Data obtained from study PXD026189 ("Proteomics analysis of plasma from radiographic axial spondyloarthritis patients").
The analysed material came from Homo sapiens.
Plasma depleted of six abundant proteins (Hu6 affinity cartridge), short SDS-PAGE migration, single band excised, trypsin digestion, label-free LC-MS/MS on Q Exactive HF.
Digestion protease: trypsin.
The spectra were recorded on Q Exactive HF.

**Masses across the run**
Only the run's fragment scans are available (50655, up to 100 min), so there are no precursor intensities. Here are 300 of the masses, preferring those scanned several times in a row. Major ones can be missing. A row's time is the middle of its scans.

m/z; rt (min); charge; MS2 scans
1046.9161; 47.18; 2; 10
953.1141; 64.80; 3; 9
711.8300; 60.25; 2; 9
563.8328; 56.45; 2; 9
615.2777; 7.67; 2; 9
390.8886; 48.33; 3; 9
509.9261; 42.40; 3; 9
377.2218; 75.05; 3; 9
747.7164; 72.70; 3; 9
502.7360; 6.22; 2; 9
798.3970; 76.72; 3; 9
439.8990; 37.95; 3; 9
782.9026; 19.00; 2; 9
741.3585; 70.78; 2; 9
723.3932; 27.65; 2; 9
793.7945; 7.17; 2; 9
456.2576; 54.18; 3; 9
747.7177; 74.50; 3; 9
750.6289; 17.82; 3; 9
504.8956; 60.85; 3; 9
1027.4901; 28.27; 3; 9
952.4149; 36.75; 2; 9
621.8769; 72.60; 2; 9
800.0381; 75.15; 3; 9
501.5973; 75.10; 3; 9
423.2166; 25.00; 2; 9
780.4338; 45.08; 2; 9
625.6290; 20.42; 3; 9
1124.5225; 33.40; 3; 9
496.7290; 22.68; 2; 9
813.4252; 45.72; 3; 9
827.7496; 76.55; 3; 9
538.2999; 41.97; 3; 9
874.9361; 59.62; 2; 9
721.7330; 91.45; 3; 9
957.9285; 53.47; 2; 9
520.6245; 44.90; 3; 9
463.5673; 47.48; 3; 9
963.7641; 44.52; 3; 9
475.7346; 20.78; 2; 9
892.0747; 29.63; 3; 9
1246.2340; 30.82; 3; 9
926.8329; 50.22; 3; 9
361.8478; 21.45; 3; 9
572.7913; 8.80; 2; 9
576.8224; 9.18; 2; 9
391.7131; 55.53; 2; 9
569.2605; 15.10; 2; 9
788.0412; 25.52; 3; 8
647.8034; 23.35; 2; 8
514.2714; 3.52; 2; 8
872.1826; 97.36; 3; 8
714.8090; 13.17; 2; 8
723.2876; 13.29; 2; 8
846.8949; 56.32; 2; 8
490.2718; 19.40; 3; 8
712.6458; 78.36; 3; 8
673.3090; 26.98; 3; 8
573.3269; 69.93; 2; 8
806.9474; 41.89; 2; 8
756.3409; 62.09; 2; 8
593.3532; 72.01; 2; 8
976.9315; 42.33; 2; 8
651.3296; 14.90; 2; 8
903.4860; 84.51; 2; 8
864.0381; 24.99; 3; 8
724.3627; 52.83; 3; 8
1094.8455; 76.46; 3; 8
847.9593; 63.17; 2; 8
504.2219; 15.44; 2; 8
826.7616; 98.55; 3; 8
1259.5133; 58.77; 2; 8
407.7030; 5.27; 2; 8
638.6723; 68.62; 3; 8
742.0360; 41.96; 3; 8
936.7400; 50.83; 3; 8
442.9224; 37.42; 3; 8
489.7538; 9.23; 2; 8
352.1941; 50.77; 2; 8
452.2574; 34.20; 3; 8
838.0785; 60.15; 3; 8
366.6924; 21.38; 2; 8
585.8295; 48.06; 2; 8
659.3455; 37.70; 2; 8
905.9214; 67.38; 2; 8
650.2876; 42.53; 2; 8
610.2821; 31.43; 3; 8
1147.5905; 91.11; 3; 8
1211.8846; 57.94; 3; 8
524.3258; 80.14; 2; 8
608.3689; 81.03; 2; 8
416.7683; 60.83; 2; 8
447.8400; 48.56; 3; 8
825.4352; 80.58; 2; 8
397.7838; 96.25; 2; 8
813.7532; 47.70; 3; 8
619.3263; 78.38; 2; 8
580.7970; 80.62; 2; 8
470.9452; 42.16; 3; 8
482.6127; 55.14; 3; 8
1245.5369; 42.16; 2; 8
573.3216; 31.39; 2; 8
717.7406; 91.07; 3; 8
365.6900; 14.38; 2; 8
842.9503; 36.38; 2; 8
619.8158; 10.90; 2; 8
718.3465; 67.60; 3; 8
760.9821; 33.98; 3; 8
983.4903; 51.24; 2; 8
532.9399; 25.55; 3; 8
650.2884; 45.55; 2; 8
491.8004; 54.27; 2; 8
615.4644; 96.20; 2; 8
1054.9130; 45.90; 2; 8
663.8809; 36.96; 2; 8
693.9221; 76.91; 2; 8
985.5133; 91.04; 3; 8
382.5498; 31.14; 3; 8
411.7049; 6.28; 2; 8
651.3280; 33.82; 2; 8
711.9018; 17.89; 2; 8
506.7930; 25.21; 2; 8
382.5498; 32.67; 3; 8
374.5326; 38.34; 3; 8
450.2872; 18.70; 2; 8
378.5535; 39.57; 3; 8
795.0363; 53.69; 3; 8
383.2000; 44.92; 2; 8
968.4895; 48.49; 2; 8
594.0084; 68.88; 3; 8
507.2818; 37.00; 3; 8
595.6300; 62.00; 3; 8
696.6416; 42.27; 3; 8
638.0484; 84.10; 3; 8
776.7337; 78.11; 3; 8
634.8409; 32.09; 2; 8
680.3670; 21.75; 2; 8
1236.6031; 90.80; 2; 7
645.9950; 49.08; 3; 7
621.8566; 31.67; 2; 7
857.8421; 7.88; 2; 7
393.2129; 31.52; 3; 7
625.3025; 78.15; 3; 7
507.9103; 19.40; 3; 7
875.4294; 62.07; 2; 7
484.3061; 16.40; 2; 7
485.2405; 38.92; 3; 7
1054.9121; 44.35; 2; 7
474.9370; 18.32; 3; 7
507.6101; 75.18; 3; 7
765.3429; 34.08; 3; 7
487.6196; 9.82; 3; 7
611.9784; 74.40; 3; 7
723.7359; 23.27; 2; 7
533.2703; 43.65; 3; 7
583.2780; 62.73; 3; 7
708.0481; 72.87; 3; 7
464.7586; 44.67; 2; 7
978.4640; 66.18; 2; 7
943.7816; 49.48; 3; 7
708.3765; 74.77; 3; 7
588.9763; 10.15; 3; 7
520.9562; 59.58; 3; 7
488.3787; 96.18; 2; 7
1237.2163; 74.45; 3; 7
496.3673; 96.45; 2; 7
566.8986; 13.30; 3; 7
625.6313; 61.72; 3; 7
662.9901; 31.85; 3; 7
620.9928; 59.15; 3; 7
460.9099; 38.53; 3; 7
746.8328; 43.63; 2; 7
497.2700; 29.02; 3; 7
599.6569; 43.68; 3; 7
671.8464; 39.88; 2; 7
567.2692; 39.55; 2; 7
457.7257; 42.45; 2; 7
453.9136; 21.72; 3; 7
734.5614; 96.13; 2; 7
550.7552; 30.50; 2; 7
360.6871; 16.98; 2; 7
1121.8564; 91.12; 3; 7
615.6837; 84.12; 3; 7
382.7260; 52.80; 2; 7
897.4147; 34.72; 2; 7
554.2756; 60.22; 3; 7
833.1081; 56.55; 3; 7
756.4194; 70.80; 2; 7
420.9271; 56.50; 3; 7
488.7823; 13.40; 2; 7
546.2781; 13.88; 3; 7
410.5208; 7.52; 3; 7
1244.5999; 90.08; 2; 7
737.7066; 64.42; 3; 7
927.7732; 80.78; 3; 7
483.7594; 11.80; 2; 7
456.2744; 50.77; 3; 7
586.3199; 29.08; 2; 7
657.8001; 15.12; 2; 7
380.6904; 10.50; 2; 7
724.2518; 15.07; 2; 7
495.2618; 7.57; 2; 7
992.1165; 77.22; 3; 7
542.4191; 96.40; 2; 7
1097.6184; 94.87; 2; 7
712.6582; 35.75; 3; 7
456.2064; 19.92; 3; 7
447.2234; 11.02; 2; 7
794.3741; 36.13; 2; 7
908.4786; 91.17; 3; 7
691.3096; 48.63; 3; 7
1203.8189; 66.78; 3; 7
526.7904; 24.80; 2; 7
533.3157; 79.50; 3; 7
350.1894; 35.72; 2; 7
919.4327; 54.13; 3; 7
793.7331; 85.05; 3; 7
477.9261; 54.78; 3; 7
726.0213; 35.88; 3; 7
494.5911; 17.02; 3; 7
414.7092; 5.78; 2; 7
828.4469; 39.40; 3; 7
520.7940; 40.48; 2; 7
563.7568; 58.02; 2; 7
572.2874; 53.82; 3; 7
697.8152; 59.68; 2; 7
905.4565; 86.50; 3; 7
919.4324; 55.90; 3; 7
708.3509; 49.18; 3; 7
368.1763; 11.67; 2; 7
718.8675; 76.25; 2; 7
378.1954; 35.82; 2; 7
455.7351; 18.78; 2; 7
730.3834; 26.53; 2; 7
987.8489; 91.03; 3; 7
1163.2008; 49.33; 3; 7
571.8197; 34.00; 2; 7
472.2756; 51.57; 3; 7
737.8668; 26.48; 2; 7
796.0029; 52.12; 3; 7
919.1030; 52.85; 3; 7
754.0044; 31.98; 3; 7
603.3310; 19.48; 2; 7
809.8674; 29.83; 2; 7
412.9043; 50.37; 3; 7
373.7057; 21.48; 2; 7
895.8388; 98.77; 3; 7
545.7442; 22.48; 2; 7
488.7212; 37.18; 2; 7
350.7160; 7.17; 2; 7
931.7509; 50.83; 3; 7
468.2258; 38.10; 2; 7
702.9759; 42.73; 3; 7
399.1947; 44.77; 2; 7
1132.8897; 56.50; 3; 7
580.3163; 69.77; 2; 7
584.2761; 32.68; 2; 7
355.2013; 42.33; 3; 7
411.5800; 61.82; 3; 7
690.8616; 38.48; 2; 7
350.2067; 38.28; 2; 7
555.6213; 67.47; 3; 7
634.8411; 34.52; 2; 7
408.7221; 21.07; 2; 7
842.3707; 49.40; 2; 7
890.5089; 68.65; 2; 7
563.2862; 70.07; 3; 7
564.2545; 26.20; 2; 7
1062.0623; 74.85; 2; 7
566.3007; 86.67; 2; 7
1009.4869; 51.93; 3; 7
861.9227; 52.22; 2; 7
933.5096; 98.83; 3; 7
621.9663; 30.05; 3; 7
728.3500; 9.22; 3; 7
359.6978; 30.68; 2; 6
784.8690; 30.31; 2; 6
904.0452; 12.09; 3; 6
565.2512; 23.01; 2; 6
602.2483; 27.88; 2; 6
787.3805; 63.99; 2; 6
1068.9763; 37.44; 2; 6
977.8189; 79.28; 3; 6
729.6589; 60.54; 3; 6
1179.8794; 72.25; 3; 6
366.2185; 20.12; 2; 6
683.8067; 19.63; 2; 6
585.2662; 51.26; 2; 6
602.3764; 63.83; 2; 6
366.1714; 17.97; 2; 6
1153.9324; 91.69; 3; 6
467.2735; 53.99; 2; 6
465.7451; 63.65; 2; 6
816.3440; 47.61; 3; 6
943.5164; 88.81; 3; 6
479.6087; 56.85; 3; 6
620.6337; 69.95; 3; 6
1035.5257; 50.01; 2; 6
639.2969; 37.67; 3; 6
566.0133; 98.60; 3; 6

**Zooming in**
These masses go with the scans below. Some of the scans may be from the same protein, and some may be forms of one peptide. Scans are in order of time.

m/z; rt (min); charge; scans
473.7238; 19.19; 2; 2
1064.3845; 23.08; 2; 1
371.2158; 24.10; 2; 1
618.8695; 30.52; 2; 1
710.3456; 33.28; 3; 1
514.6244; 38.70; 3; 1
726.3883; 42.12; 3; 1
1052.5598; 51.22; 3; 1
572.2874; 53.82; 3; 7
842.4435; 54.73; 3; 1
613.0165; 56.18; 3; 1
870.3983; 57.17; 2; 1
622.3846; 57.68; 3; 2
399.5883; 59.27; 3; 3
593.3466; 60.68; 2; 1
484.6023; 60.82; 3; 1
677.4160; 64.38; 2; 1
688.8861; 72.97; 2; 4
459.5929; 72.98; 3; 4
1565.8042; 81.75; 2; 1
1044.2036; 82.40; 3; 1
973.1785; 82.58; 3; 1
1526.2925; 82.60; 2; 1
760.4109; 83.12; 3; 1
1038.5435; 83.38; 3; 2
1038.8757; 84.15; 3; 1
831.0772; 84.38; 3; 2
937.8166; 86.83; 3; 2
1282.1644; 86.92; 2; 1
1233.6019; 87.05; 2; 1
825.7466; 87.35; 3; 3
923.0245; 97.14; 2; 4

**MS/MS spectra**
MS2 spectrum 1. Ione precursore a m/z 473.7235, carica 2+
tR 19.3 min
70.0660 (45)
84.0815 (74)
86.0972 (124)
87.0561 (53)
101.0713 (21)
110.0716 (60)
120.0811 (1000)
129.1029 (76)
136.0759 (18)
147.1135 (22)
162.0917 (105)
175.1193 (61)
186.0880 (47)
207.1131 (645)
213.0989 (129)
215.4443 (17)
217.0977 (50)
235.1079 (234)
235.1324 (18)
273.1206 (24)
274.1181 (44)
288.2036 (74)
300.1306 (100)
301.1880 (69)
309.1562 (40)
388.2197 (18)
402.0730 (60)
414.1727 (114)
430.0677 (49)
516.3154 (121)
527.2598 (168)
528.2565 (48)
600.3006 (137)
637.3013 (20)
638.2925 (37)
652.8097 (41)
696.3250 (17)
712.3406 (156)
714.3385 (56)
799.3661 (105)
Possible identities:
1. FSGQLNSHG - very strong, 99%
Identified fragments: 86.0972: imm. L/I | 87.0561: imm. N | 101.0713: imm. Q | 110.0716: imm. H | 120.0811: imm. F | 186.0880: internal GQ | 207.1131: a2 | 213.0989: y2 | 217.0977: b2-H2O | 235.1079: b2 | 273.1206: internal SGQ | 274.1181: b3-H2O | 300.1306: y3 | 414.1727: y4 | 527.2598: y5 | 637.3013: y6-H2O | 638.2925: y6-NH3 | 712.3406: y7 | 799.3661: y8

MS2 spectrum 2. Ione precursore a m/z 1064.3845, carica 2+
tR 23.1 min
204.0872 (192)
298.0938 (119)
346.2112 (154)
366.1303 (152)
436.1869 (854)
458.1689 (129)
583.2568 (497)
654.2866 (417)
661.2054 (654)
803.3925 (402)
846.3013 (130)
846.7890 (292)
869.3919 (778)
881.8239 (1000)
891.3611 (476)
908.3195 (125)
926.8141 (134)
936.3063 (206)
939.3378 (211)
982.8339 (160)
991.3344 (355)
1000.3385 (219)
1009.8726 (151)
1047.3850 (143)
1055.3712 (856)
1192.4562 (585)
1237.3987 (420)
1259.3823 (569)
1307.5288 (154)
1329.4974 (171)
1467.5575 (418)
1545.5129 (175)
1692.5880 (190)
Possible identities:
1. YSDASDC(+57.02)HGEDSQAFC(+57.02)EK, carrying a sodium ion in place of a proton (+21.982 Da) at an undetermined site - strong, 90%
Identified fragments: 298.0938: internal C(+57.02)H | 366.1303: b3 | 436.1869: y3 | 583.2568: y4 | 654.2866: y5 | 661.2054: b6 | 846.3013: y14^2+ | 846.7890: b15^2+ | 869.3919: y7 | 881.8239: y15^2+ | 926.8141: b16^2+ | 939.3378: y16^2+ | 982.8339: y17^2+ | 991.3344: b17^2+ | 1055.3712: parent-H2O^2+ | 1259.3823: b11 | 1307.5288: y11 | 1467.5575: y12 | 1545.5129: b14 | 1692.5880: b15

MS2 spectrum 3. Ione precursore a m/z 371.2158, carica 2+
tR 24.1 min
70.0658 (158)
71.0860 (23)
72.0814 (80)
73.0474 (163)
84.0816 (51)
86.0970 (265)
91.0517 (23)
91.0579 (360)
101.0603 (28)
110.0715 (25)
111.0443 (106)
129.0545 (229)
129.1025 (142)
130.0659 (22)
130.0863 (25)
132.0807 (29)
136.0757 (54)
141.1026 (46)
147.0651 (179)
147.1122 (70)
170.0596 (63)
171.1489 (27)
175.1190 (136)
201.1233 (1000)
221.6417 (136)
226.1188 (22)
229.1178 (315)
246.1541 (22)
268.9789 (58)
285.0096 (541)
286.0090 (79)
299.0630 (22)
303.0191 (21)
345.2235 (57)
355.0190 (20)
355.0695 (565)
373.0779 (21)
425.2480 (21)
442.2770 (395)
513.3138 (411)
Possible identities:
1. DIAPVAR - very strong, 98%
Identified fragments: 70.0658: imm. P | 72.0814: imm. V | 86.0970: imm. L/I | 175.1190: y1 | 201.1233: a2 | 221.6417: y4^2+ | 229.1178: b2 | 246.1541: y2 | 345.2235: y3 | 425.2480: y4-NH3 | 442.2770: y4 | 513.3138: y5

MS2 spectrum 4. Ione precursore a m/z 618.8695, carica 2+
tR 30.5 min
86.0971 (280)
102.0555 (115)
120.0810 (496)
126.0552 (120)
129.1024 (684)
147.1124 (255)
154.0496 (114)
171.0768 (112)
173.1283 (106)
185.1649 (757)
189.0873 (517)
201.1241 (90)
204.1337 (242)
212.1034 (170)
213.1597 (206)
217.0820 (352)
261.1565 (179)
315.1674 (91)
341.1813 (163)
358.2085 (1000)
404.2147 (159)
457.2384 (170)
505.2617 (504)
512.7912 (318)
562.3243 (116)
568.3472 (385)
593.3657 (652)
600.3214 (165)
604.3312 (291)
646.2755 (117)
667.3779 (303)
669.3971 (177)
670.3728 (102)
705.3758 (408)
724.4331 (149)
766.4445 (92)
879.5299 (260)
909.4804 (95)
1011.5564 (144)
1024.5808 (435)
Possible identities:
1. LVDGKGVPIPNK - very strong, 99%
Identified fragments: 86.0971: imm. L/I | 129.1024: y1-H2O | 147.1124: y1 | 185.1649: a2 | 212.1034: internal PN | 213.1597: b2 | 261.1565: y2 | 341.1813: y3-NH3 | 358.2085: y3 | 512.7912: y10^2+ | 562.3243: y11^2+ | 568.3472: y5 | 669.3971: b7 | 724.4331: y7 | 766.4445: b8 | 879.5299: b9 | 1024.5808: y10
Probable second peptide in the scan: SEETKENEGFTVTAEGK (3+, m/z 619.29): 204.1337: y2 | 217.0820: b2 | 404.2147: y4 | 505.2617: y5 | 604.3312: y6 | 705.3758: y7

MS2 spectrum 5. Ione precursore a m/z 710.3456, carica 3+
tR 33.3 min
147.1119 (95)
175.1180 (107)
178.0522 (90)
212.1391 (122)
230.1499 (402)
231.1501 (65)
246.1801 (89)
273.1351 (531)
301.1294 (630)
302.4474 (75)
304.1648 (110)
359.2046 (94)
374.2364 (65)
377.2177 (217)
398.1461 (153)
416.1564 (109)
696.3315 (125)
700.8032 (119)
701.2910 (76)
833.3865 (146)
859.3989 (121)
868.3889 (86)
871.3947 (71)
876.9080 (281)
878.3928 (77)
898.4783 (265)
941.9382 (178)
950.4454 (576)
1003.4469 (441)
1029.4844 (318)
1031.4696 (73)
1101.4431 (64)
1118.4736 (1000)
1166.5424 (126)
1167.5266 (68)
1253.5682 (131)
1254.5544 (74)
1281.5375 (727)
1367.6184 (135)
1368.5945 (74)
Possible identities:
1. FSGQLNSHGC(+57.02)FYQQVKTK - weak, 60%
2. something unlisted - weak, 40%
Identified fragments: 147.1119: y1 | 230.1499: y2-H2O | 868.3889: b15-H2O^2+ | 871.3947: b8
Probable second peptide in the scan: HYDGSYSTFGER (2+, m/z 709.80): 175.1180: y1 | 301.1294: b2 | 416.1564: b3 | 696.3315: y6 | 859.3989: y7 | 1003.4469: y9 | 1118.4736: y10 | 1281.5375: y11

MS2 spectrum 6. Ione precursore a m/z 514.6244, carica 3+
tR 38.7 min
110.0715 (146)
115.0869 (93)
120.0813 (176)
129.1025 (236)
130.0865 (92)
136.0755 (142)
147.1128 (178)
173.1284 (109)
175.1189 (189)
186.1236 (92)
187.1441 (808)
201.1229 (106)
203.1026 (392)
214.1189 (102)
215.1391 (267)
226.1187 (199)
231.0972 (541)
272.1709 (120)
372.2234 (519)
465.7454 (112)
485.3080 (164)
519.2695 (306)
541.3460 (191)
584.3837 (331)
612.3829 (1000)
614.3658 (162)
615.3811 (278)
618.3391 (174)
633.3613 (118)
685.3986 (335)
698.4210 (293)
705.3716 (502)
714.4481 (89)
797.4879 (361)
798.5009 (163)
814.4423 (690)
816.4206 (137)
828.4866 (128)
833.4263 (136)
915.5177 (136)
Possible identities:
1. LRVTAAPQSVC(+57.02)ALR - very strong, 99%
Identified fragments: 175.1189: y1 | 465.7454: y8^2+ | 519.2695: y4 | 541.3460: b5 | 584.3837: a6 | 612.3829: b6 | 618.3391: y5 | 705.3716: y6 | 833.4263: y7

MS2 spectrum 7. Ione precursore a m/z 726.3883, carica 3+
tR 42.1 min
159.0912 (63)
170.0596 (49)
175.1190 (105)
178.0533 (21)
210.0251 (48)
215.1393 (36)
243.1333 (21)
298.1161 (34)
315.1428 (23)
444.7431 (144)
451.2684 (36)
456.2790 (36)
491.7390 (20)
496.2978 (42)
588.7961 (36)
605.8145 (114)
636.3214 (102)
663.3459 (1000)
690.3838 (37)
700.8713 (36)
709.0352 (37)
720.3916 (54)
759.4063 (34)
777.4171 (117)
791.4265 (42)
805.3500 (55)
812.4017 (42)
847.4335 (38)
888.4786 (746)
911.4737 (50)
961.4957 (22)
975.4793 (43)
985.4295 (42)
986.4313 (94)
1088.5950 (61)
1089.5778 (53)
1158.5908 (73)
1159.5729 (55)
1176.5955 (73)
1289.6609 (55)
Possible identities:
1. KVDLSFSPSQSLPASHAHLR - very strong, 99%
Identified fragments: 175.1190: y1 | 444.7431: y8^2+ | 456.2790: b4 | 496.2978: y4 | 588.7961: b11^2+ | 690.3838: b6 | 700.8713: y13^2+ | 720.3916: y6 | 759.4063: b7-H2O | 777.4171: b7 | 791.4265: y7 | 888.4786: y8 | 961.4957: b9 | 975.4793: y18^2+ | 1088.5950: y10 | 1158.5908: b11-H2O | 1159.5729: b11-NH3 | 1176.5955: b11 | 1289.6609: b12

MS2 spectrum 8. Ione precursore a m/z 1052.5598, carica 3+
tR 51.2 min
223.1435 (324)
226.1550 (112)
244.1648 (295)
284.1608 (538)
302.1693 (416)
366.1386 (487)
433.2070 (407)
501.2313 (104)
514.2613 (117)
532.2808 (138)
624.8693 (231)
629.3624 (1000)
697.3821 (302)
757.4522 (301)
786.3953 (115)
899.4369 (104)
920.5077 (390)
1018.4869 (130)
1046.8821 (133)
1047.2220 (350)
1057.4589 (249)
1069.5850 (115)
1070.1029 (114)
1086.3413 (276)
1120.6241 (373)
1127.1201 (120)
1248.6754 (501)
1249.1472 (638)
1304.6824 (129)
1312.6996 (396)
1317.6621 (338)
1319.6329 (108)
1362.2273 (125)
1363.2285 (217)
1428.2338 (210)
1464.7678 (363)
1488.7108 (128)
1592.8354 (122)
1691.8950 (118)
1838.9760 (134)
Possible identities:
1. TTVMVKNEDSLVFVQTDKSIYKPGQTVK - very strong, 99%
Identified fragments: 226.1550: internal KP | 284.1608: b3-H2O | 302.1693: b3 | 433.2070: b4 | 501.2313: b9-NH3^2+ | 514.2613: b5-H2O | 532.2808: b5 | 624.8693: y11^2+ | 629.3624: y6 | 757.4522: y7 | 920.5077: y8 | 1018.4869: b9 | 1046.8821: parent-NH3^3+ | 1047.2220: parent-NH3^3+ 13C | 1069.5850: y19^2+ | 1120.6241: y10 | 1127.1201: y20^2+ | 1248.6754: y22^2+ | 1312.6996: b23^2+ | 1317.6621: b12 | 1362.2273: y24^2+ | 1464.7678: b13 | 1592.8354: y14 | 1691.8950: b15 | 1838.9760: y16

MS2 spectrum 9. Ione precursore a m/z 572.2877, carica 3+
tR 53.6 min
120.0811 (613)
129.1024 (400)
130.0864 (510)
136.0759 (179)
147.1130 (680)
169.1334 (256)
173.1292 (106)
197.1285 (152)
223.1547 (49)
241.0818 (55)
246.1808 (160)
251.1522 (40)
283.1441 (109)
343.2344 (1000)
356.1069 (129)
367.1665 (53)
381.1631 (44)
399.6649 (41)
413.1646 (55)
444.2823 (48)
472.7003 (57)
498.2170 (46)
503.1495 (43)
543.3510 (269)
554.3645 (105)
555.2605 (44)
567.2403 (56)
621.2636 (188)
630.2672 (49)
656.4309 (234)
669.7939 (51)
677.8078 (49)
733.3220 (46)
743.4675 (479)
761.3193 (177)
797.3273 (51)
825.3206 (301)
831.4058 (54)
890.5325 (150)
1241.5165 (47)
Possible identities:
1. (-17.03)-QEDM(+15.99)KGHFSISIPVK - very strong, 99%
Identified fragments: 120.0811: imm. F | 129.1024: y1-H2O | 130.0864: y1-NH3 | 147.1130: y1 | 169.1334: internal PV-CO | 197.1285: internal PV | 241.0818: b2 | 246.1808: y2 | 343.2344: y3 | 356.1069: b3 | 413.1646: b7^2+ | 503.1495: b4 | 543.3510: y5 | 567.2403: b5-CH4SO | 621.2636: b11-H2O^2+ | 630.2672: b11^2+ | 656.4309: y6 | 677.8078: b12-H2O^2+ | 743.4675: y7 | 761.3193: b7-CH4SO | 797.3273: a7 | 825.3206: b7 | 890.5325: y8 | 1241.5165: b11-H2O

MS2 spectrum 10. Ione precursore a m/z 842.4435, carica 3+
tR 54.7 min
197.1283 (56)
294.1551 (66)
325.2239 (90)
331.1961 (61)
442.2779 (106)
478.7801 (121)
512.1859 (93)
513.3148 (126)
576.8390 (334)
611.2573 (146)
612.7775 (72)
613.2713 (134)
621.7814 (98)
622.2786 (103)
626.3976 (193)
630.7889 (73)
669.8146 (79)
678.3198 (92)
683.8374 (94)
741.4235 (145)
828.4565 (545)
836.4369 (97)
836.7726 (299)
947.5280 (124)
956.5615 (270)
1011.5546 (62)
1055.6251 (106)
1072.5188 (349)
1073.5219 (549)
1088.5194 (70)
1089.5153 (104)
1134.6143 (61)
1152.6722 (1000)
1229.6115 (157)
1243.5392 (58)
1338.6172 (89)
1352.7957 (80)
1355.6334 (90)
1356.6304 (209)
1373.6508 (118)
Possible identities:
1. QEDMKGHFSISIPVKSDIAPVAR - very strong, 99%
Identified fragments: 197.1283: internal PV | 325.2239: internal PVK | 442.2779: y4 | 478.7801: y9^2+ | 513.3148: y5 | 576.8390: y11^2+ | 621.7814: b11-H2O^2+ | 622.2786: b11-NH3^2+ | 626.3976: y6 | 630.7889: b11^2+ | 678.3198: b12-H2O^2+ | 741.4235: y7 | 828.4565: y8 | 836.4369: parent-H2O^3+ | 836.7726: parent-NH3^3+ | 947.5280: y18^2+ | 956.5615: y9 | 1055.6251: y10 | 1134.6143: y21^2+ | 1152.6722: y11 | 1243.5392: b11-NH3 | 1352.7957: y13 | 1355.6334: b12-H2O | 1356.6304: b12-NH3 | 1373.6508: b12

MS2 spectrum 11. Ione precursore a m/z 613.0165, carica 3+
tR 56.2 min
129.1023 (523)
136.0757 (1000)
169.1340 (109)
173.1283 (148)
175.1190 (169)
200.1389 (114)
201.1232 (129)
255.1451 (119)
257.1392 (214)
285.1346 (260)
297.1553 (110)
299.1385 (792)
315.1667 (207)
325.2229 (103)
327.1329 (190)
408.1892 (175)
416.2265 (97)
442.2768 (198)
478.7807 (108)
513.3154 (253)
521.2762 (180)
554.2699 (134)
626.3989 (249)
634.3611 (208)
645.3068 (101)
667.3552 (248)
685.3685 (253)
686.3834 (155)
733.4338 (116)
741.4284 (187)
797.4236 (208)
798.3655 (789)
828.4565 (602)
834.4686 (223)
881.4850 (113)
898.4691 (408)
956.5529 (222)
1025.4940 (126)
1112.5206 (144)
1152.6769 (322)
Relative to scan 10, the neutral mass is about 688.28 Da lighter. Recurring here: that scan's y4, y5, y6, y7, y8, y9, y9^2+ and y11. Moved by the same mass: scan 10's b12 to 685.3685 (b6 here).
Possible identities:
1. HFSISIPVKSDIAPVAR - very strong, 99%
Identified fragments: 175.1190: y1 | 257.1392: a2 | 285.1346: b2 | 325.2229: internal PVK | 442.2768: y4 | 478.7807: y9^2+ | 513.3154: y5 | 554.2699: b5-H2O | 626.3989: y6 | 667.3552: b6-H2O | 685.3685: b6 | 733.4338: y14^2+ | 741.4284: y7 | 828.4565: y8 | 881.4850: b8 | 956.5529: y9 | 1152.6769: y11

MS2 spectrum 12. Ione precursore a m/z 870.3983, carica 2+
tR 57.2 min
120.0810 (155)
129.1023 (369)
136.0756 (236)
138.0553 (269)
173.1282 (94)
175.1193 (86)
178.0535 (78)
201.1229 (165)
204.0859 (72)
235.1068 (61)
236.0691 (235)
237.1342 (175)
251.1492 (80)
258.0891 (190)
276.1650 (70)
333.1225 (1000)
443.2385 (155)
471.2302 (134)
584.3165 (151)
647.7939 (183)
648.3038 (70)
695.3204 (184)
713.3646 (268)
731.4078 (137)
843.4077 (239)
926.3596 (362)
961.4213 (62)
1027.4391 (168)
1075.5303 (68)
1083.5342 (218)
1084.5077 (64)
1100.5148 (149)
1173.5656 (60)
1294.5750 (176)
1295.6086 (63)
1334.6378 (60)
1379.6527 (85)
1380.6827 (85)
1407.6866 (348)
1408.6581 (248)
Possible identities:
1. SFVHLEPMSHELPC(+57.02)G - very strong, 99%
Identified fragments: 120.0810: imm. F | 235.1068: b2 | 236.0691: y2 | 237.1342: internal VH | 251.1492: internal HL | 258.0891: internal PC(+57.02) | 333.1225: y3 | 443.2385: a4 | 471.2302: b4 | 584.3165: b5 | 647.7939: b11^2+ | 695.3204: internal PMSHEL | 713.3646: b6 | 1027.4391: y9 | 1294.5750: b11 | 1407.6866: b12

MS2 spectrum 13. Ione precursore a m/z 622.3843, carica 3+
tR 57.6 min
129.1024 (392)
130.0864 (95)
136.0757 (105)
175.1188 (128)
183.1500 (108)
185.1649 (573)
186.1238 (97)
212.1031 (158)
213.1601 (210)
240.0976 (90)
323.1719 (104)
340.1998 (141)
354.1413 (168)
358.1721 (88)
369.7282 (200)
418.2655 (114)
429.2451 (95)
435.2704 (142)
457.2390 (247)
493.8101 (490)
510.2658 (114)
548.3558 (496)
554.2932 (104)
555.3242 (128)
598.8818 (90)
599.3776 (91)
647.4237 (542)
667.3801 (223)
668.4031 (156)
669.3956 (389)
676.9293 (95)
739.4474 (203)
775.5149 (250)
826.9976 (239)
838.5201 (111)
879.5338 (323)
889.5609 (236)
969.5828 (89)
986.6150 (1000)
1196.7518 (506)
Compared with scan 4, the neutral mass is about 628.41 Da heavier. Recurring here: that scan's b2, b7 and b9. Moved by the same mass, divided by the ion's charge: scan 4's y1 to 775.5149 (y6 here), y2 to 889.5609 (y7 here), y3 to 986.6150 (y8 here), y5 to 1196.7518 (y10 here), y10^2+ to 826.9976 (y15^2+ here).
Possible identities:
1. LVDGKGVPIPNKVIFIR - very strong, 99%
Identified fragments: 175.1188: y1 | 185.1649: a2 | 186.1238: internal GK | 212.1031: internal PN | 213.1601: b2 | 340.1998: internal PNK | 358.1721: internal DGKG | 435.2704: y3 | 493.8101: y8^2+ | 548.3558: y4 | 598.8818: y10^2+ | 647.4237: y5 | 669.3956: b7 | 676.9293: y12^2+ | 775.5149: y6 | 826.9976: y15^2+ | 879.5338: b9 | 889.5609: y7 | 969.5828: y8-NH3 | 986.6150: y8 | 1196.7518: y10

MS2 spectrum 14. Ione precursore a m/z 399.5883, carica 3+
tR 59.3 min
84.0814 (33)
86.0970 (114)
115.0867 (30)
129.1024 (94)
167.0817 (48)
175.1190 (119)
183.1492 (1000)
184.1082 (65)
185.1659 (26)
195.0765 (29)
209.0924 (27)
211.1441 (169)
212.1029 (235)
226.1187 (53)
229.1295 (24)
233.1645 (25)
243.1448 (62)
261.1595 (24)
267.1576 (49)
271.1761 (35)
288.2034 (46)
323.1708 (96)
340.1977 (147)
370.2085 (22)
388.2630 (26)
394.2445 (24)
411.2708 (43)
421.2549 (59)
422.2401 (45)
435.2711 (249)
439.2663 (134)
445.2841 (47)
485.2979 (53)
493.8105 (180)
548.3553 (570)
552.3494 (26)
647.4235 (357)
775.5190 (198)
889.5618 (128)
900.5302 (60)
Compared with scan 13, the neutral mass is about 668.39 Da lighter. Shared peaks include scan 13's y1, y3, y4, y5, y6, y7 and y8^2+. Shifted by that mass: scan 13's b9 to 211.1441 (b2 here).
Possible identities:
1. PIPNKVIFIR - very strong, 99%
Identified fragments: 84.0814: imm. K-NH3 | 86.0970: imm. L/I | 175.1190: y1 | 183.1492: a2 | 184.1082: internal PN-CO | 211.1441: b2 | 212.1029: internal PN | 233.1645: internal IF-CO | 243.1448: internal NK | 261.1595: internal IF | 267.1576: b5-NH3^2+ | 271.1761: y2-NH3 | 288.2034: y2 | 340.1977: internal PNK | 388.2630: y6^2+ | 394.2445: a4 | 422.2401: b4 | 435.2711: y3 | 439.2663: internal PNKV | 445.2841: y7^2+ | 485.2979: y8-NH3^2+ | 493.8105: y8^2+ | 548.3553: y4 | 552.3494: internal PNKVI | 647.4235: y5 | 775.5190: y6 | 889.5618: y7

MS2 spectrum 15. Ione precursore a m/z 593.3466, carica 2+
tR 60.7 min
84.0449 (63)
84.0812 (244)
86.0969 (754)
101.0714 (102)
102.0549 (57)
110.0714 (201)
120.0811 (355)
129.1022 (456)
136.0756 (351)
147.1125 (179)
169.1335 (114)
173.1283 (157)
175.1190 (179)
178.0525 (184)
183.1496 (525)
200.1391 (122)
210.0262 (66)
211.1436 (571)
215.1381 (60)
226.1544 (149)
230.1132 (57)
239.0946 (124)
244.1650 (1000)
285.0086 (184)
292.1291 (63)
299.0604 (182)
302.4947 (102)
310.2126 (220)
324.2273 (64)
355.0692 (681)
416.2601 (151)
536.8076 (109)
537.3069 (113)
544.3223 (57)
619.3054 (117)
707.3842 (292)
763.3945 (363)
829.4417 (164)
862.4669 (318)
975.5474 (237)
Possible identities:
1. IPLVYIQDPK - very strong, 99%
Identified fragments: 84.0449: imm. Q-NH3 | 84.0812: imm. K-NH3 | 86.0969: imm. L/I | 101.0714: imm. Q | 129.1022: y1-H2O | 136.0756: imm. Y | 147.1125: y1 | 183.1496: a2 | 211.1436: b2 | 226.1544: y2-H2O | 244.1650: y2 | 310.2126: internal PLV | 324.2273: b3 | 536.8076: y9^2+ | 537.3069: y9^2+ 13C | 763.3945: y6 | 862.4669: y7 | 975.5474: y8

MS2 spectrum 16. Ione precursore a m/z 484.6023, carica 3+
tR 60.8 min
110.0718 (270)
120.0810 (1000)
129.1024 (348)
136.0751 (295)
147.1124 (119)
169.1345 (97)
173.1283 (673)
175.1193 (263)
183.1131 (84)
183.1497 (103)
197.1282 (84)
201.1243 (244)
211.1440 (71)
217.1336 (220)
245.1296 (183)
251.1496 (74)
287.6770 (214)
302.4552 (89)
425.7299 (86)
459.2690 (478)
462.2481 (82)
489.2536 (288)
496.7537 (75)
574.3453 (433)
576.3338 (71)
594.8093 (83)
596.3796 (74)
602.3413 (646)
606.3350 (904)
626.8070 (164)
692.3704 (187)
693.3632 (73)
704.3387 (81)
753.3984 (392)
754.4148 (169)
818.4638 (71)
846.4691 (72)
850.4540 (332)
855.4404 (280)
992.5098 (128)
Possible identities:
1. FRQGIPFFGQVR - very strong, 99%
Identified fragments: 120.0810: imm. F | 175.1193: y1 | 183.1497: internal IP-CO | 211.1440: internal IP | 245.1296: b4^2+ | 425.7299: y7^2+ | 459.2690: y4 | 489.2536: b4 | 574.3453: a5 | 602.3413: b5 | 606.3350: y5 | 753.3984: y6 | 818.4638: a7 | 846.4691: b7 | 850.4540: y7

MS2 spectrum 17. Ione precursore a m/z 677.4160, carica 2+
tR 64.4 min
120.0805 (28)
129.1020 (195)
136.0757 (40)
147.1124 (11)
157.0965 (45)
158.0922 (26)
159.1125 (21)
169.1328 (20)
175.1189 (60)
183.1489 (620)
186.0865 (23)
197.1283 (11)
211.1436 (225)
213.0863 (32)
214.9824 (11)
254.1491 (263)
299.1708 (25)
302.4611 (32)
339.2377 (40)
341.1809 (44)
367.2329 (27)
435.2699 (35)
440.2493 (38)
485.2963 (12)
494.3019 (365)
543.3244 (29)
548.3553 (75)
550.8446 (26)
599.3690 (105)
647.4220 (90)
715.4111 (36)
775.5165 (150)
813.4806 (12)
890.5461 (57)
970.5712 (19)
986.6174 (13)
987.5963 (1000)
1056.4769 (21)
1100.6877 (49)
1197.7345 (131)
Against scan 14, this peptide measures about 157.07 Da heavier. Shared peaks include that scan's y1, y3, y4, y5 and y6.
Possible identities:
1. GVPIPN(+0.98)KVIFIR - very strong, 99%
Identified fragments: 120.0805: imm. F | 129.1020: a2 | 157.0965: b2 | 158.0922: y1-NH3 | 169.1328: internal VP-CO | 175.1189: y1 | 183.1489: internal PI-CO | 197.1283: internal VP | 211.1436: internal PI | 213.0863: internal PN(+0.98) | 254.1491: b3 | 339.2377: a4 | 341.1809: internal PN(+0.98)K | 367.2329: b4 | 435.2699: y3 | 440.2493: internal PN(+0.98)KV | 494.3019: y8^2+ | 548.3553: y4 | 550.8446: y9^2+ | 599.3690: y10^2+ | 647.4220: y5 | 775.5165: y6 | 890.5461: y7 | 970.5712: y8-NH3 | 987.5963: y8 | 1100.6877: y9 | 1197.7345: y10

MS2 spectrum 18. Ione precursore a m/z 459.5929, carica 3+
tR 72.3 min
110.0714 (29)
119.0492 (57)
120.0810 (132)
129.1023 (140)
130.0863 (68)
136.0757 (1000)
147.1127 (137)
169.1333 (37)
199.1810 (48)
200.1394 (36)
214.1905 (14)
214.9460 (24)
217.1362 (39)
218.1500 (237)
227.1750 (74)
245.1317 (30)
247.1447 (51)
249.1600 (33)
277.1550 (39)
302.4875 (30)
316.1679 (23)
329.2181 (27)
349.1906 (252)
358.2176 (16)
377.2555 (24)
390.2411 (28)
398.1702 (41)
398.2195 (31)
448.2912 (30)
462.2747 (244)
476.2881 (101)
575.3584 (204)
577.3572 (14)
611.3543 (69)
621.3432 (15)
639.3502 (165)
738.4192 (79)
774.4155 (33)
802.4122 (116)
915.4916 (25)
Possible identities:
1. KLSFYYLIMAK - very strong, 99%
Identified fragments: 120.0810: imm. F | 129.1023: y1-H2O | 130.0863: y1-NH3 | 136.0757: imm. Y | 147.1127: y1 | 199.1810: internal LI-CO | 200.1394: y2-H2O | 214.1905: a2 | 217.1362: internal IM-CO | 218.1500: y2 | 227.1750: internal LI | 245.1317: internal IM | 249.1600: internal YL-CO | 277.1550: internal YL | 316.1679: internal IMA | 329.2181: b3 | 349.1906: y3 | 358.2176: internal LIM | 390.2411: internal YLI | 398.1702: internal SFY | 448.2912: a4 | 462.2747: y4 | 476.2881: b4 | 575.3584: y5 | 611.3543: a5 | 621.3432: b5-H2O | 639.3502: b5 | 738.4192: y6 | 774.4155: a6 | 802.4122: b6 | 915.4916: b7

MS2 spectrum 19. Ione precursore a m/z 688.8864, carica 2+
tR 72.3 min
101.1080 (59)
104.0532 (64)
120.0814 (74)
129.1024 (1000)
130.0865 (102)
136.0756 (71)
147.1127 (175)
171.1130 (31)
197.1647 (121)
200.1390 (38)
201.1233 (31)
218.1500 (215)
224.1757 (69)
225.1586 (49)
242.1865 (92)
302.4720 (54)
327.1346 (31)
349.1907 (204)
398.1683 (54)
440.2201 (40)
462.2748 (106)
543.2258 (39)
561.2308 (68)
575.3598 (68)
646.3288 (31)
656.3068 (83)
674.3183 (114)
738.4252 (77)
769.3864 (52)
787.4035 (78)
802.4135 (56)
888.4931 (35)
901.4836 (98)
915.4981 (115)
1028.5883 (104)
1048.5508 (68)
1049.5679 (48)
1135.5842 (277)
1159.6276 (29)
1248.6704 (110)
The same neutral mass as scan 18, at another charge and at about the same time. The peaks in common include that scan's b6, b7, y1, y2, y3, y4, y5 and y6.
Possible identities:
1. KLSFYYLIMAK - very strong, 99%
Identified fragments: 101.1080: a1 | 104.0532: imm. M | 120.0814: imm. F | 129.1024: y1-H2O | 130.0865: y1-NH3 | 136.0756: imm. Y | 147.1127: y1 | 200.1390: y2-H2O | 201.1233: y2-NH3 | 218.1500: y2 | 224.1757: b2-H2O | 225.1586: b2-NH3 | 242.1865: b2 | 327.1346: internal YY | 349.1907: y3 | 398.1683: internal SFY | 440.2201: internal YYL | 462.2748: y4 | 561.2308: internal SFYY | 575.3598: y5 | 738.4252: y6 | 802.4135: b6 | 901.4836: y7 | 915.4981: b7 | 1028.5883: b8 | 1048.5508: y8 | 1135.5842: y9 | 1159.6276: b9 | 1248.6704: y10

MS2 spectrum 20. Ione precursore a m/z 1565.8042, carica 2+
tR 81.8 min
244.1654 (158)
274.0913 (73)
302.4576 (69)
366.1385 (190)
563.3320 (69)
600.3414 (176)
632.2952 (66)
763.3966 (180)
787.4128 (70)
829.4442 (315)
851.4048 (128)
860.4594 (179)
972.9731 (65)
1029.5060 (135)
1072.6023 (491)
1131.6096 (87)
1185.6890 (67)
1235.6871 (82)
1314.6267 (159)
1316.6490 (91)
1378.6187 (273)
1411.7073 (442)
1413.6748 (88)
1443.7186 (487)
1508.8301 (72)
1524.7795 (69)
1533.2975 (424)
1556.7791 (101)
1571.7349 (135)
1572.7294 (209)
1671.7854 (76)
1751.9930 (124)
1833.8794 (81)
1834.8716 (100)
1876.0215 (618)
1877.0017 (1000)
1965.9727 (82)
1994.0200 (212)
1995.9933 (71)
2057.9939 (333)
Possible identities:
1. FRVVSM(+15.99)DENFHPLNELIPLVYIQDPK isolated at M+1 - strong, 90%
Identified fragments: 244.1654: y2 | 600.3414: y5 | 763.3966: y6 | 787.4128: b7-CH4SO | 851.4048: b7 | 972.9731: b16^2+ | 1029.5060: b17^2+ | 1072.6023: y9 | 1185.6890: y10 | 1314.6267: b11-CH4SO | 1378.6187: b11 | 1443.7186: b24^2+ | 1533.2975: parent-CH4SO^2+ | 1556.7791: parent-NH3^2+ | 1571.7349: b13-NH3 | 1572.7294: b13-NH3 13C | 1751.9930: y15 | 1994.0200: b17-CH4SO | 2057.9939: b17

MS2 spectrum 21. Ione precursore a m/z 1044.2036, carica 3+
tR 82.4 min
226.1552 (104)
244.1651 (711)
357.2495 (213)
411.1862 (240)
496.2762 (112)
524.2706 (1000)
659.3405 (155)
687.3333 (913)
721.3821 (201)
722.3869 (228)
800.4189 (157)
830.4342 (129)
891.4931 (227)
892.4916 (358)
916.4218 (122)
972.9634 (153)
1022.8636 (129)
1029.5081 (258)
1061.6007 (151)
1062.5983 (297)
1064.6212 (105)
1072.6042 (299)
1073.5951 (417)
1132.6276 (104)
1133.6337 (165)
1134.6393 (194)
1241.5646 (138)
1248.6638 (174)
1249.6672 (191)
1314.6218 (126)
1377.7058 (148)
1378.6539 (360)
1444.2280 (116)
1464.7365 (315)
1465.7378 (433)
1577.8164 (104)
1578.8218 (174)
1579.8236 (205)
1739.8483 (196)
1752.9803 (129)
Possible identities:
1. FRVVSM(+15.99)DENFHPLNELIPLVYIQ(+0.98)DPK - weak, 55%
2. something unlisted - weak, 45%
Identified fragments: 226.1552: y2-H2O | 244.1651: y2 | 916.4218: b15^2+ | 972.9634: b16^2+ | 1022.8636: parent-CH4SO^3+ | 1029.5081: b17^2+ | 1073.5951: y9 | 1241.5646: b10 | 1314.6218: b11-CH4SO | 1377.7058: b23-H2O^2+ | 1444.2280: b24^2+ | 1752.9803: y15

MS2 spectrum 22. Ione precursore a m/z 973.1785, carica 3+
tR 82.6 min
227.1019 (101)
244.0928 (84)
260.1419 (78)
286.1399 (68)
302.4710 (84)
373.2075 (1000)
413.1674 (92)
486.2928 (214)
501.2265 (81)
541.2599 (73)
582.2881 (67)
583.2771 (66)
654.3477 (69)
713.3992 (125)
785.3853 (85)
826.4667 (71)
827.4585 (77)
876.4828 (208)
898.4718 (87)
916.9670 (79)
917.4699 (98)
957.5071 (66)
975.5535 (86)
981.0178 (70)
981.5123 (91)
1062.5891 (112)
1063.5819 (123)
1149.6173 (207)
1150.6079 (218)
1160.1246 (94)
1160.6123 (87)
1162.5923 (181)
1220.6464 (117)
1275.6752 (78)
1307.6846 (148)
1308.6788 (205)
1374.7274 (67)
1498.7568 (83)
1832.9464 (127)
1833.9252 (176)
Possible identities:
1. AVDQSVLLMKPDAELSASSVYNLLPEK - very strong, 99%
Identified fragments: 227.1019: internal PE | 244.0928: internal DQ | 260.1419: internal MK | 286.1399: b3 | 373.2075: y3 | 413.1674: internal PDAE | 486.2928: y4 | 501.2265: b5 | 582.2881: b6-H2O | 583.2771: b6-NH3 | 654.3477: y12^2+ | 826.4667: b8 | 876.4828: y7 | 916.9670: y17^2+ | 917.4699: y17^2+ 13C | 957.5071: b9 | 975.5535: y8 | 981.0178: y18^2+ | 981.5123: y18^2+ 13C | 1062.5891: y9 | 1149.6173: y10 | 1150.6079: y21-H2O^2+ | 1220.6464: y11 | 1307.6846: y12 | 1308.6788: y12 13C | 1832.9464: y17

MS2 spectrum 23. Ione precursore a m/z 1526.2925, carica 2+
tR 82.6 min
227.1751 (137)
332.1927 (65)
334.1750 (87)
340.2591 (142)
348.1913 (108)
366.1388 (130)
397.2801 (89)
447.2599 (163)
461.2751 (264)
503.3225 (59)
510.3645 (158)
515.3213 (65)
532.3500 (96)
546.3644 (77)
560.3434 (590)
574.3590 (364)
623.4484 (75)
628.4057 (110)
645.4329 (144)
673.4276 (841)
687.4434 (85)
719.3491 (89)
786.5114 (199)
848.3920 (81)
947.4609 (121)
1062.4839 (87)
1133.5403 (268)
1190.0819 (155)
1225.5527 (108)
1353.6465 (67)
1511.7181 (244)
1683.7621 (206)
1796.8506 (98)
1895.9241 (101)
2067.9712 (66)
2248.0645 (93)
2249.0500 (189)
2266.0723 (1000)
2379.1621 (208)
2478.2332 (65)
Possible identities:
1. LLIYAVLPTGDVIGDSAKYDVENC(+57.02)LANK - very strong, 99%
Identified fragments: 227.1751: b2 | 332.1927: y3 | 334.1750: internal YAV | 340.2591: b3 | 348.1913: internal IYA | 447.2599: internal IYAV | 461.2751: internal LIYA | 503.3225: b4 | 546.3644: a5 | 574.3590: b5 | 645.4329: a6 | 673.4276: b6 | 719.3491: y6 | 786.5114: b7 | 848.3920: y7 | 947.4609: y8 | 1062.4839: y9 | 1133.5403: y21^2+ | 1190.0819: y22^2+ | 1225.5527: y10 | 1353.6465: y11 | 1511.7181: y13 | 1683.7621: y15 | 1796.8506: y16 | 1895.9241: y17 | 2067.9712: y19 | 2248.0645: y21-H2O | 2249.0500: y21-NH3 | 2266.0723: y21 | 2379.1621: y22 | 2478.2332: y23

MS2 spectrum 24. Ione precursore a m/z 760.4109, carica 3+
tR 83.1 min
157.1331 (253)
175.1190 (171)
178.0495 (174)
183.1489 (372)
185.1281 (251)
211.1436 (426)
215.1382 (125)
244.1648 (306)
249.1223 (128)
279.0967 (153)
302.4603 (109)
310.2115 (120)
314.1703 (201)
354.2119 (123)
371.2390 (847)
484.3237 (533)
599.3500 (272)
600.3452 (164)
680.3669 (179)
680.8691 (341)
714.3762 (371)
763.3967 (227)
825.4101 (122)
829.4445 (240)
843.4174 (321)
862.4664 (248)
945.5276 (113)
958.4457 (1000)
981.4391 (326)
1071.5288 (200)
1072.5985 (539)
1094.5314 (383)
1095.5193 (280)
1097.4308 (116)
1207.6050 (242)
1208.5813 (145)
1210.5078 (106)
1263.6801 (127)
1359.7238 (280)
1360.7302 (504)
Against scan 15, this peptide measures about 1093.53 Da heavier. Recurring here: scan 15's y2, y6 and y7.
Possible identities:
1. ENFHPLNELIPLVYIQDPK - strong, 90%
Identified fragments: 244.1648: y2 | 310.2115: internal PLV | 763.3967: y6 | 862.4664: y7 | 981.4391: b8 | 1072.5985: y9 | 1094.5314: b9 | 1207.6050: b10

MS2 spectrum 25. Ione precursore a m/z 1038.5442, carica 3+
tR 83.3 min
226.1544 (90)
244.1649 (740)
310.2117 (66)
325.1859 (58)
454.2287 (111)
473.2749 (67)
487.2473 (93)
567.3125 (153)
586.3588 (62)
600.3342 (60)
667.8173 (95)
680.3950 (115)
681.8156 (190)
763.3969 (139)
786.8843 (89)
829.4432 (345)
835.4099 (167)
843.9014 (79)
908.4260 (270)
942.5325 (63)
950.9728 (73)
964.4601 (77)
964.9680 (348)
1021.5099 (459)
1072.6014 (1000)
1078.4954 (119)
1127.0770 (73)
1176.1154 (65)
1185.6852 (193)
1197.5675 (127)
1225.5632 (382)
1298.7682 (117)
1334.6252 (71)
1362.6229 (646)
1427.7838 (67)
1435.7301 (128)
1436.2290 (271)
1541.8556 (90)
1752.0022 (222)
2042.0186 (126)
Against scan 24, this peptide measures about 834.40 Da heavier. Shared peaks include that scan's y2, y6 and y9. Shifted by that mass: scan 24's b10 to 2042.0186 (b17 here).
Possible identities:
1. FRVVSMDENFHPLNELIPLVYIQDPK - very strong, 99%
Identified fragments: 226.1544: y2-H2O | 244.1649: y2 | 310.2117: internal PLV | 325.1859: internal PLN | 454.2287: internal PLNE | 473.2749: internal PLVY | 487.2473: y4 | 567.3125: internal PLNEL | 586.3588: internal PLVYI | 600.3342: y5 | 680.3950: internal PLNELI | 681.8156: b11^2+ | 763.3969: y6 | 786.8843: b13^2+ | 835.4099: b7 | 843.9014: b14^2+ | 908.4260: b15^2+ | 964.4601: b8 | 964.9680: b16^2+ | 1021.5099: b17^2+ | 1072.6014: y9 | 1078.4954: b9 | 1176.1154: b20^2+ | 1185.6852: y10 | 1197.5675: a10 | 1225.5632: b10 | 1298.7682: y11 | 1334.6252: a11 | 1362.6229: b11 | 1435.7301: b24^2+ | 1436.2290: b24^2+ 13C | 1541.8556: y13 | 1752.0022: y15 | 2042.0186: b17

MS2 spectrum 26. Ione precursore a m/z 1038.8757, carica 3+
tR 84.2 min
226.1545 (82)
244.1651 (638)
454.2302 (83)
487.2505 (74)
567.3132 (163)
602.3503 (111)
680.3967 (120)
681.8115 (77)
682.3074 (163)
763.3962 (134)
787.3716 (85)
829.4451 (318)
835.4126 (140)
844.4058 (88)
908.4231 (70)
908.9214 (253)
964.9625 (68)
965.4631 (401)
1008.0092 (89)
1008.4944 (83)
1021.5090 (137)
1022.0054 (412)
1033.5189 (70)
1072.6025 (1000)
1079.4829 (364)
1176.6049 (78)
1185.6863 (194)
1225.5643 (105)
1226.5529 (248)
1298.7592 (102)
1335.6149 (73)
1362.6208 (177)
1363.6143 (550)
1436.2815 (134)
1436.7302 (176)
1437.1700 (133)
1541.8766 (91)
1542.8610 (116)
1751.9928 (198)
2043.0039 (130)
Relative to scan 25, the neutral mass is about 0.99 Da heavier. Recurring here: that scan's y2, y4, y6, y9, y10, y11, y13 and y15. Shifted by that mass, divided by the ion's charge: that scan's b9 to 1079.4829, b10 to 1226.5529, b11 to 1363.6143, b11^2+ to 682.3074, b13^2+ to 787.3716.
Possible identities:
1. FRVVSMDEN(+0.98)FHPLNELIPLVYIQDPK - strong, 90%
Identified fragments: 226.1545: y2-H2O | 244.1651: y2 | 454.2302: internal PLNE | 487.2505: y4 | 567.3132: internal PLNEL | 680.3967: internal PLNELI | 682.3074: b11^2+ | 763.3962: y6 | 787.3716: b13^2+ | 835.4126: b7 | 844.4058: b14^2+ | 908.9214: b15^2+ | 965.4631: b16^2+ | 1022.0054: b17^2+ | 1072.6025: y9 | 1079.4829: b9 | 1176.6049: b20^2+ | 1185.6863: y10 | 1226.5529: b10 | 1298.7592: y11 | 1335.6149: a11 | 1363.6143: b11 | 1541.8766: y13 | 1751.9928: y15 | 2043.0039: b17

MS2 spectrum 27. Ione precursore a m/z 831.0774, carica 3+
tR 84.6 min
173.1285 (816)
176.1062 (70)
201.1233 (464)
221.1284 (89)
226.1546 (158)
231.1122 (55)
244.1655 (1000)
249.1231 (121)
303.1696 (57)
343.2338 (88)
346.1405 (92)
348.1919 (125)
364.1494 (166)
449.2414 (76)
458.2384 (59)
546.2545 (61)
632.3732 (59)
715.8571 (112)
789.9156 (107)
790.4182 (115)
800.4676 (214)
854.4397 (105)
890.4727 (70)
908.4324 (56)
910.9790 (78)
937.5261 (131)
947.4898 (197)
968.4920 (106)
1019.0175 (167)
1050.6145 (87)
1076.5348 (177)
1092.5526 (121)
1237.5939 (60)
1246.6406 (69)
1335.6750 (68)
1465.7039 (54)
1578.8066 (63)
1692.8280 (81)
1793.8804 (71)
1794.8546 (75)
Possible identities:
1. SLFTDLEAENDVLH(+15.99)C(+57.02)VAFAVPK - very weak, 35%
2. something unlisted - moderate, 65%
Identified fragments: 173.1285: a2 | 201.1233: b2 | 221.1284: internal FT-CO | 226.1546: y2-H2O | 231.1122: internal FT-H2O | 244.1655: y2 | 249.1231: internal FT | 343.2338: y3 | 346.1405: internal FTD-H2O | 348.1919: b3 | 364.1494: internal FTD | 449.2414: b4 | 546.2545: b5-H2O | 632.3732: y6

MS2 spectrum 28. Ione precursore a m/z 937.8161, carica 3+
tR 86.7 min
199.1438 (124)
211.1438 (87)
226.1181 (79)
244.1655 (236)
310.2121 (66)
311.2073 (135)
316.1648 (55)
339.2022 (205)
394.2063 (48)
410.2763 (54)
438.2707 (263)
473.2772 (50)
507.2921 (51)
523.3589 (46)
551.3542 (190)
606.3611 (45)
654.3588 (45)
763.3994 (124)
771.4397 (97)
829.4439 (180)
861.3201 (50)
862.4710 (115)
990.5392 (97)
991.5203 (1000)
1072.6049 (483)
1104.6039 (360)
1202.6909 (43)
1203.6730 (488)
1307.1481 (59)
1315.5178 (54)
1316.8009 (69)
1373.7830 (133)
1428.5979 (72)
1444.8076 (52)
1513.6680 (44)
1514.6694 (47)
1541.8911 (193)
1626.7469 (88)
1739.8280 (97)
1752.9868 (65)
Relative to scan 26, the neutral mass is about 303.18 Da lighter. Recurring here: scan 26's y2, y6 and y9. Moved by the same mass: scan 26's b17 to 1739.8280 (b15 here).
Possible identities:
1. VVSMDENFHPLN(+0.98)ELIPLVYIQDPK - moderate, 70%
2. VVSMDEN(+0.98)FHPLNELIPLVYIQDPK - very weak, 10%
3. something unlisted - very weak, 20%
The peaks do not settle the modification site.
Identified fragments, assuming the first: 199.1438: b2 | 244.1655: y2 | 310.2121: internal PLV | 473.2772: internal PLVY | 763.3994: y6 | 862.4710: y7 | 1072.6049: y9 | 1307.1481: y22^2+ | 1513.6680: b13 | 1514.6694: b13 13C | 1626.7469: b14 | 1739.8280: b15 | 1752.9868: y15

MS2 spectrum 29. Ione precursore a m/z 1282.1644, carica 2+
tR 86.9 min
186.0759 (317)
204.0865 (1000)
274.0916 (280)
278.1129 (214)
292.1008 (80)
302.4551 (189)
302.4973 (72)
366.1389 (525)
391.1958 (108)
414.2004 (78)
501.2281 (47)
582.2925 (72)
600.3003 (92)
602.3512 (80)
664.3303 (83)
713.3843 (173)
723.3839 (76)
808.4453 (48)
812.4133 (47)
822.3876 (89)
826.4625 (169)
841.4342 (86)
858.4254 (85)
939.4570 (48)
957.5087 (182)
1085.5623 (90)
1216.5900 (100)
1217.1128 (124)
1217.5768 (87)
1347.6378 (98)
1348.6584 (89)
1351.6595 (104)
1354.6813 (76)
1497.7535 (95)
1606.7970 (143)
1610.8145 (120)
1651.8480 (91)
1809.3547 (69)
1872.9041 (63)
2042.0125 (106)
Against scan 22, the neutral mass is about 354.20 Da lighter. Shared peaks include scan 22's b5, b8 and b9.
Possible identities:
1. AVDQSVLLMKPDAELSASSVYNLL - strong, 90%
Identified fragments: 391.1958: internal YNL | 414.2004: b4 | 501.2281: b5 | 582.2925: b6-H2O | 600.3003: b6 | 713.3843: b7 | 808.4453: b8-H2O | 826.4625: b8 | 957.5087: b9 | 1497.7535: b14 | 1610.8145: b15 | 2042.0125: b20

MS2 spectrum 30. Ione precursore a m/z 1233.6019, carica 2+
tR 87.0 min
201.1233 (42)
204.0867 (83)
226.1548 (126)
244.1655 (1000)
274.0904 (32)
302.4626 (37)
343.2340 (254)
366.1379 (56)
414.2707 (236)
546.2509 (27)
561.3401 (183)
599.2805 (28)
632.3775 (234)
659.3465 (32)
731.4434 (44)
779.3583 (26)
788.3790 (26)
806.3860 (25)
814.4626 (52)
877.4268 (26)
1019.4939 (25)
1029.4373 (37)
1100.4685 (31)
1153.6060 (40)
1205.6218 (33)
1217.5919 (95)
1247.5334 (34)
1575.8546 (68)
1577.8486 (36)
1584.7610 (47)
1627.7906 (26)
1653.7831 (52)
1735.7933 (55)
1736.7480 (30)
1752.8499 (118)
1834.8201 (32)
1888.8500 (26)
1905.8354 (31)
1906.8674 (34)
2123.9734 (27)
Possible identities:
1. SLFTDLEAENDVLHC(+47.98)VAFAVPK - strong, 90%
Identified fragments: 201.1233: b2 | 226.1548: y2-H2O | 244.1655: y2 | 343.2340: y3 | 414.2707: y4 | 546.2509: b5-H2O | 561.3401: y5 | 632.3775: y6 | 659.3465: b6-H2O | 731.4434: y7 | 788.3790: b7-H2O | 806.3860: b7 | 877.4268: b8 | 1019.4939: y9 | 1584.7610: b14 | 1834.8201: b16 | 1888.8500: b17-NH3 | 1905.8354: b17 | 2123.9734: b19

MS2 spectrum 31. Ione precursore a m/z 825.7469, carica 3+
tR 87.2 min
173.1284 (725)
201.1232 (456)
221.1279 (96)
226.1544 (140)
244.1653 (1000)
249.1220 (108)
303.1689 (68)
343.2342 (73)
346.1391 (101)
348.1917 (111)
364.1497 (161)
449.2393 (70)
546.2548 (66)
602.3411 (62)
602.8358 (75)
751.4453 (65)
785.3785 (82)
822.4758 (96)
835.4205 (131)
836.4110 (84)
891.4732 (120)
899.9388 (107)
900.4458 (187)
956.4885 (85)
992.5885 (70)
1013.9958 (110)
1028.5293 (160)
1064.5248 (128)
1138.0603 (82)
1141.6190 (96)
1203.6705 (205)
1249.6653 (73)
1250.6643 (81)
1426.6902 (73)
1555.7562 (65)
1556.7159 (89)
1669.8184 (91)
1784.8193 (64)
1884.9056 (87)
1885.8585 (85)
Compared with scan 30, this peptide measures about 9.03 Da heavier. Shared peaks include that scan's b2, y2 and y3. Shifted by that mass: scan 30's y9 to 1028.5293.
Possible identities:
1. SLFTDLEAENDVLHC(+57.02)VAFAVPK - very strong, 99%
Identified fragments: 173.1284: a2 | 201.1232: b2 | 221.1279: internal FT-CO | 226.1544: y2-H2O | 244.1653: y2 | 249.1220: internal FT | 343.2342: y3 | 346.1391: internal FTD-H2O | 348.1917: b3 | 364.1497: internal FTD | 449.2393: b4 | 546.2548: b5-H2O | 835.4205: y15^2+ | 891.4732: y8 | 899.9388: y16^2+ | 900.4458: y16^2+ 13C | 956.4885: y17^2+ | 1013.9958: y18^2+ | 1028.5293: y9 | 1064.5248: y19^2+ | 1138.0603: y20^2+ | 1141.6190: y10 | 1669.8184: y15

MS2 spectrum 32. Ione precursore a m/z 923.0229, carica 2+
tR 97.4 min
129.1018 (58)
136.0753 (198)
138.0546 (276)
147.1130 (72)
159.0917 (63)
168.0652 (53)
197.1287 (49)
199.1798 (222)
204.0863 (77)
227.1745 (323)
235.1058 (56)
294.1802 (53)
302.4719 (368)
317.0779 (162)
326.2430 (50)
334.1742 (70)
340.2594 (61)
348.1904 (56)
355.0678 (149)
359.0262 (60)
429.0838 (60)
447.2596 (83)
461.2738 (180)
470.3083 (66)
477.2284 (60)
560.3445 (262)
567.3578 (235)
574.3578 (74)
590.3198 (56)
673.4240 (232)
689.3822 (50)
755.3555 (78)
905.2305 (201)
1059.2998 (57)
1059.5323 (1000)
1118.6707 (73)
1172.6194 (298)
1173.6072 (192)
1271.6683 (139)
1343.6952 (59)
Against scan 23, the neutral mass is about 1206.54 Da lighter. Recurring here: scan 23's b2, b3, b5 and b6. Shifted by that mass: scan 23's y11 to 147.1130 (y1 here), y15 to 477.2284 (y5 here), y16 to 590.3198 (y6 here), y17 to 689.3822 (y7 here), y21 to 1059.5323 (y11 here).
Possible identities:
1. LLIYAVLPTGDVIGDSAK - very strong, 99%
Identified fragments: 129.1018: y1-H2O | 136.0753: imm. Y | 147.1130: y1 | 199.1798: a2 | 227.1745: b2 | 235.1058: internal YA | 334.1742: internal YAV | 340.2594: b3 | 348.1904: internal IYA | 447.2596: internal IYAV | 461.2738: internal LIYA | 477.2284: y5 | 574.3578: b5 | 590.3198: y6 | 673.4240: b6 | 689.3822: y7 | 1059.5323: y11 | 1172.6194: y12 | 1271.6683: y13

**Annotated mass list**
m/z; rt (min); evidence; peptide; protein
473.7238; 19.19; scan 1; FSGQLNSHG; A2M
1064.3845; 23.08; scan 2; YSDASDC(+57.02)HGEDSQAFC(+57.02)EK with a sodium ion in place of a proton (+21.982 Da) (unlocalised); A2M
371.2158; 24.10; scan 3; DIAPVAR; A2M (or a close relative)
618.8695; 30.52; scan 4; LVDGKGVPIPNK; A2M (or a close relative)
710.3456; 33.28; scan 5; FSGQLNSHGC(+57.02)FYQQVKTK (uncertain); A2M, if the peptide is right
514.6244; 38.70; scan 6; LRVTAAPQSVC(+57.02)ALR; A2M
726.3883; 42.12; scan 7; KVDLSFSPSQSLPASHAHLR; A2M
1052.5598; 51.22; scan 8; TTVMVKNEDSLVFVQTDKSIYKPGQTVK; A2M
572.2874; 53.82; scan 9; (-17.03)-QEDM(+15.99)KGHFSISIPVK; A2M
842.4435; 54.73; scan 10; QEDMKGHFSISIPVKSDIAPVAR; A2M
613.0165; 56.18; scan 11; HFSISIPVKSDIAPVAR; A2M
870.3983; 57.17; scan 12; SFVHLEPMSHELPC(+57.02)G; A2M
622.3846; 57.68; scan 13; LVDGKGVPIPNKVIFIR; A2M
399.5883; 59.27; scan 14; PIPNKVIFIR; A2M
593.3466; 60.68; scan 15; IPLVYIQDPK; A2M
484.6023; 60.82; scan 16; FRQGIPFFGQVR; A2M
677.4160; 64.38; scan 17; GVPIPN(+0.98)KVIFIR; A2M
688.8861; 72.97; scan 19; KLSFYYLIMAK; A2M
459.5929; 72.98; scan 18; KLSFYYLIMAK; A2M
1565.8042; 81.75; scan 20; FRVVSM(+15.99)DENFHPLNELIPLVYIQDPK isolated at M+1; A2M
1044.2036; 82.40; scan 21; FRVVSM(+15.99)DENFHPLNELIPLVYIQ(+0.98)DPK (uncertain); A2M, if the peptide is right
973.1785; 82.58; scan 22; AVDQSVLLMKPDAELSASSVYNLLPEK; A2M
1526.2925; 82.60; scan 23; LLIYAVLPTGDVIGDSAKYDVENC(+57.02)LANK; A2M
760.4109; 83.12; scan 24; ENFHPLNELIPLVYIQDPK; A2M
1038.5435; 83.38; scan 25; FRVVSMDENFHPLNELIPLVYIQDPK; A2M
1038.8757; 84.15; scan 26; FRVVSMDEN(+0.98)FHPLNELIPLVYIQDPK; A2M
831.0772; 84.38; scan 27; SLFTDLEAENDVLH(+15.99)C(+57.02)VAFAVPK (only a guess); A2M, if the peptide is right
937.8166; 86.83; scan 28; VVSMDENFHPLN(+0.98)ELIPLVYIQDPK (site uncertain); A2M
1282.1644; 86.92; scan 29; AVDQSVLLMKPDAELSASSVYNLL; A2M
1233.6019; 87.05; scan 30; SLFTDLEAENDVLHC(+47.98)VAFAVPK; A2M
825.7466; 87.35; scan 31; SLFTDLEAENDVLHC(+57.02)VAFAVPK; A2M
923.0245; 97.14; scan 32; LLIYAVLPTGDVIGDSAK; A2M

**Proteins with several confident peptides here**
- Scans 1, 2, 3, 4, 6, 7, 8, 9, 10, 11, 12, 13, 14, 15, 16, 17, 18, 19, 20, 22, 23, 24, 25, 26, 28, 29, 30, 31 and 32: 25 peptides of Alpha-2-macroglobulin (A2M, P01023). These scans cover residues 72-93, 118-171, 272-298, 359-387, 457-471, 492-502 and 517-625 of its 1474 residues. 2 of the peptides could also come from a close relative. Scans 5, 21 and 27 may belong here too.